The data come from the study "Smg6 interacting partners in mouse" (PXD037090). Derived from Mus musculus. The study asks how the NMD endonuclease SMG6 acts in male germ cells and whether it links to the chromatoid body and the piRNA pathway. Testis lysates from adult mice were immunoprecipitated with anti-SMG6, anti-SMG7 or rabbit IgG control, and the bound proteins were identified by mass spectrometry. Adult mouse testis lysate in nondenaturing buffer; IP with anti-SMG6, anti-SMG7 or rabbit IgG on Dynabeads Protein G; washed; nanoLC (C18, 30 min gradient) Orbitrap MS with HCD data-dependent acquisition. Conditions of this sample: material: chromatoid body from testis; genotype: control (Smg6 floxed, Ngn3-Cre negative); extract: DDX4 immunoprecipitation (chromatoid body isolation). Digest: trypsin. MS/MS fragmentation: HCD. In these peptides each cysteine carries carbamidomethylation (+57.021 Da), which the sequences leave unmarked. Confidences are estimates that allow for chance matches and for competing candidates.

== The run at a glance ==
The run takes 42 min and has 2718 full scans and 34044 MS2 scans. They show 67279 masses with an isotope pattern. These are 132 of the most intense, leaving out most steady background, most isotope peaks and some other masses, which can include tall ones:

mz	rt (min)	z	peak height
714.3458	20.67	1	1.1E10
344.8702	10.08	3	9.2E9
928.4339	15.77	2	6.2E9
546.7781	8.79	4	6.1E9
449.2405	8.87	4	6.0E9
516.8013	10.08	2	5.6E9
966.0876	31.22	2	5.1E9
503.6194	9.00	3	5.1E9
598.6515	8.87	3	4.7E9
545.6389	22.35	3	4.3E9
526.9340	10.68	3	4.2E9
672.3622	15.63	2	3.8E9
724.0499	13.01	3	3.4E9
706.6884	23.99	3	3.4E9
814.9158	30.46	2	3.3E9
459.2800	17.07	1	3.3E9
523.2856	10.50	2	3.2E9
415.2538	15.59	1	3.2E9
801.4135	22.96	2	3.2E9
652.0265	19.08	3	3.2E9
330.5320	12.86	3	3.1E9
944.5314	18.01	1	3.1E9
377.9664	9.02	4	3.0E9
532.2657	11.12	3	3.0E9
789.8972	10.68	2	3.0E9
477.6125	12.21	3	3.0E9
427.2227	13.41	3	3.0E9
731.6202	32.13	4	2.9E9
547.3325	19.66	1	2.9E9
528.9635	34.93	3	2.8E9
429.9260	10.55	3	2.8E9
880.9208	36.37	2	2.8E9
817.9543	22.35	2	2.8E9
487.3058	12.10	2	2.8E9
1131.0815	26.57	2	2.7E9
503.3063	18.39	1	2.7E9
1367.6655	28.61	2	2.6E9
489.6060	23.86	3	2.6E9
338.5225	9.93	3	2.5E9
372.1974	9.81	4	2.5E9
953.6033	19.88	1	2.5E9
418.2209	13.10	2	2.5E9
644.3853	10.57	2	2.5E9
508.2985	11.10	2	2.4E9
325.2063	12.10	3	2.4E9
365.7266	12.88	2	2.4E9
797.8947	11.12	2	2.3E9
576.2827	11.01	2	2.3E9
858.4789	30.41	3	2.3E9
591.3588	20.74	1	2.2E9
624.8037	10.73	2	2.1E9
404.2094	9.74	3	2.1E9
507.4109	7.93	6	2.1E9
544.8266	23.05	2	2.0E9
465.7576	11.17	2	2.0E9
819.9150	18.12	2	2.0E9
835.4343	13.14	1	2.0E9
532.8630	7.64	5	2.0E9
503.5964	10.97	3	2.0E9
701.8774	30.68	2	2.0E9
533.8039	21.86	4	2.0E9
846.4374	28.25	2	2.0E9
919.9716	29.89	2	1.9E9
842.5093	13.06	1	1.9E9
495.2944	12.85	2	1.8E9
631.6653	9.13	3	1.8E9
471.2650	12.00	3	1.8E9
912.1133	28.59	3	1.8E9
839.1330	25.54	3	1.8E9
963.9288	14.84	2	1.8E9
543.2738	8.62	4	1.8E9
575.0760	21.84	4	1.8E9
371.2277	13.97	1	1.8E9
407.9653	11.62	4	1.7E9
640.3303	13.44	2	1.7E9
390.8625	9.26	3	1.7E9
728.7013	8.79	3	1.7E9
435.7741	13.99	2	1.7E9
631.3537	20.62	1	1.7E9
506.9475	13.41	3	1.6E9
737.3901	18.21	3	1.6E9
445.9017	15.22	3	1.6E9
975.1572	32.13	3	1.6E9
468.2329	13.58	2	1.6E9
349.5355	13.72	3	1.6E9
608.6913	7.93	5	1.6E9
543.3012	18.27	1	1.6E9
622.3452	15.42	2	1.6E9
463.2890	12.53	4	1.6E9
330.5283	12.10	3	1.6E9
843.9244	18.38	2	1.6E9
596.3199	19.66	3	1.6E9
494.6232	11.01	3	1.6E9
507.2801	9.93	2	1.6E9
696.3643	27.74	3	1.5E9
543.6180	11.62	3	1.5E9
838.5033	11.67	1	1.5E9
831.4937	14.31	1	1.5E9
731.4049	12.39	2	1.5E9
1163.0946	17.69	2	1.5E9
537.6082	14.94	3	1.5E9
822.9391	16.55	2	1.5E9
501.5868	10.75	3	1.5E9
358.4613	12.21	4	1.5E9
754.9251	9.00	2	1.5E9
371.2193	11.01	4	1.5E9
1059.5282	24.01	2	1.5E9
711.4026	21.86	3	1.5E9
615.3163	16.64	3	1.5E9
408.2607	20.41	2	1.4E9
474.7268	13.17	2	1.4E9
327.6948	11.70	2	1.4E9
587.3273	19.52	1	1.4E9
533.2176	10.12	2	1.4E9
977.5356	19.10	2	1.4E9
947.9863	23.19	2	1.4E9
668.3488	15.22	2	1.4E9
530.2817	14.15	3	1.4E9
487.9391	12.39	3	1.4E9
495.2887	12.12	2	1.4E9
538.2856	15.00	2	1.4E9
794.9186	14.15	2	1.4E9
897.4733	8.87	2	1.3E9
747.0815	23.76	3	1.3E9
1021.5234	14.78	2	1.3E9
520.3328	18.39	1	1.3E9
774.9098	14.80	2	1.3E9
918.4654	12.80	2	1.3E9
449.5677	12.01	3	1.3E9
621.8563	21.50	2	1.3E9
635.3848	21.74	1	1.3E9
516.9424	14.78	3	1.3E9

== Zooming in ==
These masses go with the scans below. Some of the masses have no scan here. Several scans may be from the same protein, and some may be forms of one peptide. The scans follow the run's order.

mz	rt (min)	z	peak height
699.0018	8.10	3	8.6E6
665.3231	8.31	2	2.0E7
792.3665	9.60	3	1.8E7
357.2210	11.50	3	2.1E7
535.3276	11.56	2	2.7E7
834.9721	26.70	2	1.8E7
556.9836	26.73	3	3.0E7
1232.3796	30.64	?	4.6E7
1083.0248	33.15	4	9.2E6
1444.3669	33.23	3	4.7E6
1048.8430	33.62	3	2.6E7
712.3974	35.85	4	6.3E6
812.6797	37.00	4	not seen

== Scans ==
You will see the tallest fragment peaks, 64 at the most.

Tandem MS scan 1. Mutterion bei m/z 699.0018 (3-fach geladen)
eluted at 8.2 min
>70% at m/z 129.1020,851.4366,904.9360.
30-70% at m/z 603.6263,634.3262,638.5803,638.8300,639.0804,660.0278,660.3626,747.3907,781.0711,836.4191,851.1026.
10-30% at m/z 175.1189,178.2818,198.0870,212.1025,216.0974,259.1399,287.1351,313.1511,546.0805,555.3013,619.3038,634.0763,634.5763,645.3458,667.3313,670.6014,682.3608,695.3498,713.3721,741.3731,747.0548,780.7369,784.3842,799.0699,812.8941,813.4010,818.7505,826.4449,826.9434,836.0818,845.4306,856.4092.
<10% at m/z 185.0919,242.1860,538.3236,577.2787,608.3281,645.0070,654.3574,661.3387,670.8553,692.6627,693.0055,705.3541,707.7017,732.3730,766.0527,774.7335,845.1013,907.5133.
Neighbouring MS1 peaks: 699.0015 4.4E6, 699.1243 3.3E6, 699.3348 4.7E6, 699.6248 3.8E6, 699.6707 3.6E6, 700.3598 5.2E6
Sequences that fit:
* ASGAPSGSATAPAERGGDGVHSR	90%
Source protein: Isoform 2 of Negative elongation factor B (Nelfb, Q8C4Y3-3) (or a close relative)
Matched peaks:
* 904.9360 = y19^2
* 198.0870 = b3-H2O
* 813.4010 = y17^2+i
* 856.4092 = y18^2
* 812.8941 = y17^2
* 216.0974 = b3
* 555.3013 = y5
* 259.1399 = a4
* 287.1351 = b4
* 619.3038 = y12^2
* 175.1189 = y1
* 705.3541 = y14^2
* 693.0055 = precursor-H2O^3

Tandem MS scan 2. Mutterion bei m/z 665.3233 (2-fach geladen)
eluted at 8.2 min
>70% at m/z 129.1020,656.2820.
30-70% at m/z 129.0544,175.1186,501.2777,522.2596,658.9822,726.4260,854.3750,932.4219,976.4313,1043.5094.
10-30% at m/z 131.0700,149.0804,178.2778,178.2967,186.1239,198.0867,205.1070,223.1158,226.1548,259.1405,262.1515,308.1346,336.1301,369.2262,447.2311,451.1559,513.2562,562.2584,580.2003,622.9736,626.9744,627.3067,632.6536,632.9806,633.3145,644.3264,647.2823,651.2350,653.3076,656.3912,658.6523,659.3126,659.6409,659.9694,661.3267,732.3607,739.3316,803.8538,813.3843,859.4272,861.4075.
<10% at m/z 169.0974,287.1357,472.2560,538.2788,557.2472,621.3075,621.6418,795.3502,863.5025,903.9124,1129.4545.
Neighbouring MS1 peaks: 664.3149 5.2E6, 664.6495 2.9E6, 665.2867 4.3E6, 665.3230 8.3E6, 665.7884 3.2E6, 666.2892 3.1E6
Against scan 1, this peptide measures about 765.35 Da lighter. Recurring here: that scan's b4 and y1. Moved by the same mass, divided by the ion's charge: that scan's y19^2 to 522.2596 (y11^2 here).
Sequences that fit:
* ASGAPSGSATAPAER	90%
Source protein: Isoform 2 of Negative elongation factor B (Nelfb, Q8C4Y3-3) (or a close relative)
Matched peaks:
* 1043.5094 = y11
* 175.1186 = y1
* 522.2596 = y11^2
* 627.3067 = y6-NH3
* 198.0867 = b3-H2O
* 513.2562 = y11-H2O^2
* 859.4272 = y9
* 259.1405 = a4
* 472.2560 = y4
* 287.1357 = b4

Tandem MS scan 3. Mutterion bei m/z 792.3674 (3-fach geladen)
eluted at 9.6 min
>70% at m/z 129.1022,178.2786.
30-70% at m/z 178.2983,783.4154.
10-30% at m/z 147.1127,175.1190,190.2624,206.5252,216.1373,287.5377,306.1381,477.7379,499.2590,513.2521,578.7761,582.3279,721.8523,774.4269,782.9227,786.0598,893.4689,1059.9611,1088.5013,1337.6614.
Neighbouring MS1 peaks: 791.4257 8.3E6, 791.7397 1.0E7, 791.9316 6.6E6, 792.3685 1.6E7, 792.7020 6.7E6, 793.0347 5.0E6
Sequences that fit:
* KKDGSETAHAMMTCNLTHNTK	90%
Source protein: 3'-5' RNA helicase YTHDC2 (Ythdc2, B2RR83)
Matched peaks:
* 129.1022 = b2^2
* 513.2521 = b10^2
* 1059.9611 = y19^2
* 1088.5013 = y9
* 477.7379 = b9^2
* 578.7761 = b11^2
* 147.1127 = y1
* 499.2590 = y4

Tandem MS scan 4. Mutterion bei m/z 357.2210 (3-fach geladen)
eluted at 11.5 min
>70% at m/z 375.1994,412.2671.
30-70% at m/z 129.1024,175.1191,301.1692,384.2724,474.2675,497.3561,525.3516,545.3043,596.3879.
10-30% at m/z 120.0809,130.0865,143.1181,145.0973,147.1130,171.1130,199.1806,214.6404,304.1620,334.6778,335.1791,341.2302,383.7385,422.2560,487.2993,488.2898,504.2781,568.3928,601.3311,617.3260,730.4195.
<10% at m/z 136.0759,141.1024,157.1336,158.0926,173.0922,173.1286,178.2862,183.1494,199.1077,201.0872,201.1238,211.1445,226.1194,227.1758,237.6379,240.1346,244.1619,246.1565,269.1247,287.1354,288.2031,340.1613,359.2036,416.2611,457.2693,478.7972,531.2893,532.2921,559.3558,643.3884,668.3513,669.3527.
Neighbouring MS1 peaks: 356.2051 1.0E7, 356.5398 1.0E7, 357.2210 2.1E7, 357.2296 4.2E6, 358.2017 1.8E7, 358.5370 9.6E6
Sequences that fit:
* RLAAIAVAER	99%
Source protein: 3'-5' RNA helicase YTHDC2 (Ythdc2, B2RR83)
Matched peaks:
* 412.2671 = b4
* 375.1994 = y3
* 525.3516 = b5
* 175.1191 = y1
* 474.2675 = y4
* 545.3043 = y5
* 596.3879 = b6
* 497.3561 = a5
* 384.2724 = a4
* 143.1181 = internal AV-CO
* 568.3928 = a6
* 304.1620 = y2
* 341.2302 = b3
* 171.1130 = internal AV
* 158.0926 = y1-NH3
* 173.0922 = internal AE-CO
* 201.0872 = internal AE
* 287.1354 = y2-NH3
* 237.6379 = y4^2

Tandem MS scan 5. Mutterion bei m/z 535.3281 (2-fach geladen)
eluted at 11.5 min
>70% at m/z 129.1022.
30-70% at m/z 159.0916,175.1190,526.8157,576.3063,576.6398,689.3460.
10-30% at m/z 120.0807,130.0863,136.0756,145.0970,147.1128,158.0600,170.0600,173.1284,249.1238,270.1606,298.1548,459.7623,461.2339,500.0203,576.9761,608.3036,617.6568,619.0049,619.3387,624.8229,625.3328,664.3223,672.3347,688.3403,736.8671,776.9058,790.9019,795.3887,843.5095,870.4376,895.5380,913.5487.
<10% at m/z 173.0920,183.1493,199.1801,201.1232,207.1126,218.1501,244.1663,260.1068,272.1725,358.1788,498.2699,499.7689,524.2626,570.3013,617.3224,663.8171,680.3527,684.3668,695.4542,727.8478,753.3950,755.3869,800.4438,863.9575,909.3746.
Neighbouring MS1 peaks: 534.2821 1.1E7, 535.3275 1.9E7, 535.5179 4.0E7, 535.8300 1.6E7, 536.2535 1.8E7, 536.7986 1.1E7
Sequences that fit:
* RLAAIAVAER	90%
Source protein: 3'-5' RNA helicase YTHDC2 (Ythdc2, B2RR83)
Matched peaks:
* 175.1190 = y1
* 526.8157 = precursor-NH3^2
* 895.5380 = b9
* 913.5487 = y9
* 358.1788 = y3-NH3
* 695.4542 = b7

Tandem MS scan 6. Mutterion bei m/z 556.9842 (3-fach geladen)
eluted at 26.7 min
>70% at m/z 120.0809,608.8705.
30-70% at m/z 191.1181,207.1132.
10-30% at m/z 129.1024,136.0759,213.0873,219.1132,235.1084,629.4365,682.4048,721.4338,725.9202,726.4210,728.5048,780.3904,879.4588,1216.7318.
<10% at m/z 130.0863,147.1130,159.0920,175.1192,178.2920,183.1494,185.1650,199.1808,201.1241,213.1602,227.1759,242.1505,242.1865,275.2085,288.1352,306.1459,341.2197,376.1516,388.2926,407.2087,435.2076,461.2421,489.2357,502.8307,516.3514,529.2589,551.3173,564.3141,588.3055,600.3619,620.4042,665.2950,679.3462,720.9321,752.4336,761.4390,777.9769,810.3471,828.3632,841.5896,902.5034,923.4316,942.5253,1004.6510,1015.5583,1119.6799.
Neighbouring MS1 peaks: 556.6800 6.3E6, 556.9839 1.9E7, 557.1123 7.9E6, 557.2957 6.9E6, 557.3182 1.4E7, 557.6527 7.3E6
Sequences that fit:
* FASFPDYLVIQIKK	99%
Source protein: Ubiquitin carboxyl-terminal hydrolase 5 (Usp5, P56399)
Matched peaks:
* 608.8705 = y10^2
* 120.0809 = immonium F
* 191.1181 = a2
* 207.1132 = internal SF-CO
* 219.1132 = b2
* 728.5048 = y6
* 629.4365 = y5
* 1216.7318 = y10
* 726.4210 = y12^2+i
* 725.9202 = y12^2
* 235.1084 = internal SF
* 682.4048 = y11^2
* 136.0759 = immonium Y
* 129.1024 = y1-H2O
* 213.0873 = internal PD
* 841.5896 = y7
* 376.1516 = internal PDY
* 288.1352 = b3-H2O
* 1004.6510 = y8
* 761.4390 = y13^2
* 516.3514 = y4
* 147.1130 = y1
* 275.2085 = y2
* 1119.6799 = y9
* 306.1459 = b3
* 588.3055 = internal PDYLV
* 185.1650 = internal LV-CO
* 489.2357 = internal PDYL
* 388.2926 = y3
* 810.3471 = b7-H2O
* 242.1505 = internal IQ
* 341.2197 = internal VIQ
* 502.8307 = y8^2
* 600.3619 = y10-NH3^2
* 130.0863 = y1-NH3
* 435.2076 = b4-H2O
* 213.1602 = internal LV
* 828.3632 = b7
* 665.2950 = b6
* 923.4316 = b8-H2O
* 752.4336 = y13-H2O^2
* 242.1865 = internal IK

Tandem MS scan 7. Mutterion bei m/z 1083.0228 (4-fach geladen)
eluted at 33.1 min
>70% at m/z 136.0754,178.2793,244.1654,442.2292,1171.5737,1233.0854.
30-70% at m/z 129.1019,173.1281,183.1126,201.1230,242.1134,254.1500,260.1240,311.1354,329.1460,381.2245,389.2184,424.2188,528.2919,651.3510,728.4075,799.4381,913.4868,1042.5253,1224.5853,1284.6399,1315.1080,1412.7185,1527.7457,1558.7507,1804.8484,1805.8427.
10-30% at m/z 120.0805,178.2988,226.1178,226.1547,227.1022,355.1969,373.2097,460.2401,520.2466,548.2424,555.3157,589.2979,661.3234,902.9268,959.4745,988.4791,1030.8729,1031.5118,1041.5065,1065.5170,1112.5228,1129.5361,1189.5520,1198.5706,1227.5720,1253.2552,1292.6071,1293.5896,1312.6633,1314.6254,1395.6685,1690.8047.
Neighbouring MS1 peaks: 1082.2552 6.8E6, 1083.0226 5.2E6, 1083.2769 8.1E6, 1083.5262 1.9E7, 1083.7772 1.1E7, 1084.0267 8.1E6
Sequences that fit:
* ISATSIFFESMPYKVYPETGYINYDQLEENASLFHPK	99%
Source protein: Serine hydroxymethyltransferase, cytosolic (Shmt1, P50431)
Matched peaks:
* 1233.0854 = y21^2
* 1171.5737 = y10
* 244.1654 = y2
* 136.0754 = immonium Y
* 442.2292 = b5-H2O
* 1042.5253 = y9
* 254.1500 = b3-H2O
* 183.1126 = b2-H2O
* 381.2245 = y3
* 129.1019 = y1-H2O
* 913.4868 = y8
* 389.2184 = internal PYK
* 201.1230 = b2
* 173.1281 = a2
* 1527.7457 = y13
* 651.3510 = internal PYKVY
* 1805.8427 = y15+i
* 242.1134 = internal SAT-H2O
* 528.2919 = y4
* 1412.7185 = y12
* 728.4075 = y6
* 1804.8484 = y15
* 799.4381 = y7
* 260.1240 = internal SAT
* 373.2097 = b4
* 120.0805 = immonium F
* 460.2401 = b5
* 902.9268 = y15^2
* 1314.6254 = y22^2
* 1690.8047 = y14
* 959.4745 = y16^2
* 555.3157 = b6-H2O
* 227.1022 = internal PE
* 661.3234 = internal PETGYI
* 1065.5170 = b10-H2O
* 355.1969 = b4-H2O
* 226.1547 = y2-H2O

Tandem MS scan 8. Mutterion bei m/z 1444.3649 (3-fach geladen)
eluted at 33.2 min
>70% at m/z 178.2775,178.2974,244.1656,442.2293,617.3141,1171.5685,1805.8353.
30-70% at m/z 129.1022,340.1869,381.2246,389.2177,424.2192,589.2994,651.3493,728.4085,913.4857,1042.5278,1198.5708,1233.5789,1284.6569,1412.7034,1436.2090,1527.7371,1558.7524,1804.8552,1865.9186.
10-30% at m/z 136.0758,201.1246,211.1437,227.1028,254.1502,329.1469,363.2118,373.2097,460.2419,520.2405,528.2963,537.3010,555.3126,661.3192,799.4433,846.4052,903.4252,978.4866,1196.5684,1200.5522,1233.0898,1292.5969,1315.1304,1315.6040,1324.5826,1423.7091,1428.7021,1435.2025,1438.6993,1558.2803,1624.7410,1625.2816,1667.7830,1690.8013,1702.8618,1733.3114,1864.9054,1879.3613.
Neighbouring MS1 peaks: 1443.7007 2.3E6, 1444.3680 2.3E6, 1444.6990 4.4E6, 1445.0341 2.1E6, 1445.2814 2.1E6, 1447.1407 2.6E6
Sequences that fit:
* ISATSIFFESMPYKVYPETGYIN[Deamidated]YDQLEENASLFHPK picked at isotope +1	90%
Source protein: Serine hydroxymethyltransferase, cytosolic (Shmt1, P50431)
Matched peaks:
* 442.2293 = b5-H2O
* 244.1656 = y2
* 1171.5685 = y10
* 1805.8353 = y15
* 1412.7034 = y12
* 1558.7524 = y26^2
* 381.2246 = y3
* 1042.5278 = y9
* 1233.5789 = y21^2
* 1527.7371 = y13
* 1284.6569 = y11
* 389.2177 = internal PYK
* 1865.9186 = b16+i
* 129.1022 = y1-H2O
* 913.4857 = y8
* 651.3493 = internal PYKVY
* 728.4085 = y6
* 460.2419 = b5
* 520.2405 = internal YDQL
* 1315.1304 = y22^2
* 1864.9054 = b16
* 1667.7830 = y28^2
* 555.3126 = b6-H2O
* 201.1246 = b2
* 1690.8013 = y14
* 903.4252 = y15^2
* 254.1502 = b3-H2O
* 227.1028 = internal PE
* 528.2963 = y4
* 799.4433 = y7
* 373.2097 = b4
* 661.3192 = internal PETGYI
* 136.0758 = immonium Y
* 1428.7021 = y24^2
* 1879.3613 = y31^2
* 1196.5684 = b11-H2O
* 978.4866 = b9-H2O
* 363.2118 = y3-H2O

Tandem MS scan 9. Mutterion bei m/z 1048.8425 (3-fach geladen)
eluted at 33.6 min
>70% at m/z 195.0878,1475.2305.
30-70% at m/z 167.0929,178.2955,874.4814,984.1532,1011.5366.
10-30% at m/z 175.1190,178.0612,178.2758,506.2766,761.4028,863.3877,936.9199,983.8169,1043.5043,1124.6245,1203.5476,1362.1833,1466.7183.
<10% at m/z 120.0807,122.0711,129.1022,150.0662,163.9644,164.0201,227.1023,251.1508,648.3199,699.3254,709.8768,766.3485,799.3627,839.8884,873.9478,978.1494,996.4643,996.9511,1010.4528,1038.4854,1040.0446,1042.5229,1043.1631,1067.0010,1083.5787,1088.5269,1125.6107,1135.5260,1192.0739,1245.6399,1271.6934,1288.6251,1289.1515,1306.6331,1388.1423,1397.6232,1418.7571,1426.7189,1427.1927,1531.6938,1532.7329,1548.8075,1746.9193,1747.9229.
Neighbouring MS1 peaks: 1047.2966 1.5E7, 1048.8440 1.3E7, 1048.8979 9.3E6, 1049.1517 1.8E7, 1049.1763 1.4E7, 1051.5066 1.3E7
Sequences that fit:
* GHPEFSTNRQQDAQEFFLHLINMVER picked at isotope +1	99%
Source protein: Ubiquitin carboxyl-terminal hydrolase 5 (Usp5, P56399)
Matched peaks:
* 195.0878 = b2
* 1475.2305 = y24^2
* 984.1532 = y24^3+i
* 1011.5366 = y8
* 874.4814 = y7
* 167.0929 = a2
* 761.4028 = y6
* 983.8169 = y24^3
* 1466.7183 = y24-NH3^2
* 175.1190 = y1
* 506.2766 = y8^2
* 1124.6245 = y9
* 1362.1833 = y22^2
* 863.3877 = b15^2
* 936.9199 = b16^2
* 1271.6934 = y10
* 1010.4528 = b17^2
* 1067.0010 = b18^2
* 1747.9229 = y14+i
* 1418.7571 = y11
* 648.3199 = y5
* 1192.0739 = b20^2
* 1746.9193 = y14
* 1397.6232 = b12
* 1288.6251 = y21^2
* 1135.5260 = b19^2
* 251.1508 = internal LH
* 120.0807 = immonium F
* 1426.7189 = y23^2
* 709.8768 = y11^2
* 699.3254 = b12^2
* 1042.5229 = precursor-H2O^3
* 227.1023 = internal PE
* 873.9478 = y14^2

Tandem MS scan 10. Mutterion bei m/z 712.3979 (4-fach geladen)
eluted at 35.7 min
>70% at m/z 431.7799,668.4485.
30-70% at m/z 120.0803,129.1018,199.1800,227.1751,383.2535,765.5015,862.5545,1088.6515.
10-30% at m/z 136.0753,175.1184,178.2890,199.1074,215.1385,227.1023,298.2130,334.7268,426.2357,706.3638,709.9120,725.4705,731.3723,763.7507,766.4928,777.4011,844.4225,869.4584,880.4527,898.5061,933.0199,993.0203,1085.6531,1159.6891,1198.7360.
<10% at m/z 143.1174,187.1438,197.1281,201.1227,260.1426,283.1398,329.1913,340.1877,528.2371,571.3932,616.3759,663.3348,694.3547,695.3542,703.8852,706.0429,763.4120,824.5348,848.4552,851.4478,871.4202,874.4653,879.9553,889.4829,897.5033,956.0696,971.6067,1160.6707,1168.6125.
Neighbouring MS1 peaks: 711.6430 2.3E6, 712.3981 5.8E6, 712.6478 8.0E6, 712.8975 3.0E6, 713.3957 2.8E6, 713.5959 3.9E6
Sequences that fit:
* LLAPVNCTIADFLMKAPEPPPALIVR	99%
Source protein: 3'-5' RNA helicase YTHDC2 (Ythdc2, B2RR83)
Matched peaks:
* 431.7799 = y8^2
* 668.4485 = y6
* 383.2535 = y7^2
* 765.5015 = y7
* 1088.6515 = y10
* 227.1751 = b2
* 120.0803 = immonium F
* 862.5545 = y8
* 199.1800 = a2
* 227.1023 = internal PE
* 869.4584 = b8
* 298.2130 = b3
* 933.0199 = y17^2
* 426.2357 = internal KAPE
* 993.0203 = b18^2
* 334.7268 = y6^2
* 880.4527 = b16^2+i
* 175.1184 = y1
* 709.9120 = y13^2
* 199.1074 = internal PE-CO
* 215.1385 = internal TI
* 1159.6891 = y11
* 879.9553 = b16^2
* 1168.6125 = b11
* 260.1426 = internal MK
* 851.4478 = b8-H2O
* 197.1281 = internal PV
* 897.5033 = y16^2
* 571.3932 = y5
* 187.1438 = internal TI-CO

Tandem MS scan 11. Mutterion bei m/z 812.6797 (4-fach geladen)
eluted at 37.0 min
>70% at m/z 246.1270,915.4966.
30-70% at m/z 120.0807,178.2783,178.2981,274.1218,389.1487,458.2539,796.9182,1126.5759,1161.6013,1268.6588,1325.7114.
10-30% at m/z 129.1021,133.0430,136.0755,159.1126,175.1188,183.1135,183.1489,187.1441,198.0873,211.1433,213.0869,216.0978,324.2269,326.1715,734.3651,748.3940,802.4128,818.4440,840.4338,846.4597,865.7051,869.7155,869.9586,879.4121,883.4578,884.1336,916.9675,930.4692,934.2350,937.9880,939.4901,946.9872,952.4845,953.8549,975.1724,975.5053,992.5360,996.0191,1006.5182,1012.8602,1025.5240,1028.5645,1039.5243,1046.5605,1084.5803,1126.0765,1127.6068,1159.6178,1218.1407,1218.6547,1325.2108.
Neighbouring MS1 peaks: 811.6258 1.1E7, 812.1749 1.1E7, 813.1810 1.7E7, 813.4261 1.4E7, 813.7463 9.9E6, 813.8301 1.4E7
Sequences that fit:
* CLDPILTIACTLAYRDPFVLPTQASQKR	90%
Source protein: 3'-5' RNA helicase YTHDC2 (Ythdc2, B2RR83)
Matched peaks:
* 246.1270 = a2
* 915.4966 = y8
* 389.1487 = b3
* 274.1218 = b2
* 1161.6013 = y20^2
* 1126.5759 = y19^2+i
* 120.0807 = immonium F
* 1325.7114 = y23^2+i
* 1268.6588 = y22^2
* 458.2539 = y8^2
* 136.0755 = immonium Y
* 1126.0765 = y19^2
* 326.1715 = internal LDP
* 953.8549 = y25^3
* 183.1489 = internal PI-CO
* 175.1188 = y1
* 211.1433 = internal PI
* 818.4440 = y7
* 1325.2108 = y23^2
* 1218.1407 = y21^2
* 216.0978 = internal SQ
* 324.2269 = internal PIL
* 133.0430 = a1
* 213.0869 = internal DP
* 198.0873 = internal SQ-H2O

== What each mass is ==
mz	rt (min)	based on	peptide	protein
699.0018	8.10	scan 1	ASGAPSGSATAPAERGGDGVHSR	Nelfb (or a close relative)
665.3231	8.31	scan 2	ASGAPSGSATAPAER	Nelfb (or a close relative)
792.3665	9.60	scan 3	KKDGSETAHAMMTCNLTHNTK	Ythdc2
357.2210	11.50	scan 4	RLAAIAVAER	Ythdc2
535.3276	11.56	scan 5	RLAAIAVAER	Ythdc2
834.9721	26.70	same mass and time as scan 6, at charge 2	FASFPDYLVIQIKK	Usp5
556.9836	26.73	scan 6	FASFPDYLVIQIKK	Usp5
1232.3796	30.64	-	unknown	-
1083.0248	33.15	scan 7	ISATSIFFESMPYKVYPETGYINYDQLEENASLFHPK	Shmt1
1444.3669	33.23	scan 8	ISATSIFFESMPYKVYPETGYIN[Deamidated]YDQLEENASLFHPK picked at isotope +1	Shmt1
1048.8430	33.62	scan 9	GHPEFSTNRQQDAQEFFLHLINMVER picked at isotope +1	Usp5
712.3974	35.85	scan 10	LLAPVNCTIADFLMKAPEPPPALIVR	Ythdc2
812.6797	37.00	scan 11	CLDPILTIACTLAYRDPFVLPTQASQKR	Ythdc2

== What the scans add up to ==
- Scans 1 and 2: 2 peptides of Isoform 2 of Negative elongation factor B (Nelfb, Q8C4Y3-3). These scans cover residues 22-44 of its 631 residues. Each could also come from a close relative.
- Scans 3, 4, 5, 10 and 11: 4 peptides of 3'-5' RNA helicase YTHDC2 (Ythdc2, B2RR83). These scans cover residues 119-139, 265-274, 797-822 and 868-895 of its 1445 residues.
- Scans 6 and 9: 2 peptides of Ubiquitin carboxyl-terminal hydrolase 5 (Usp5, P56399). These scans cover residues 424-449 and 562-575 of its 858 residues.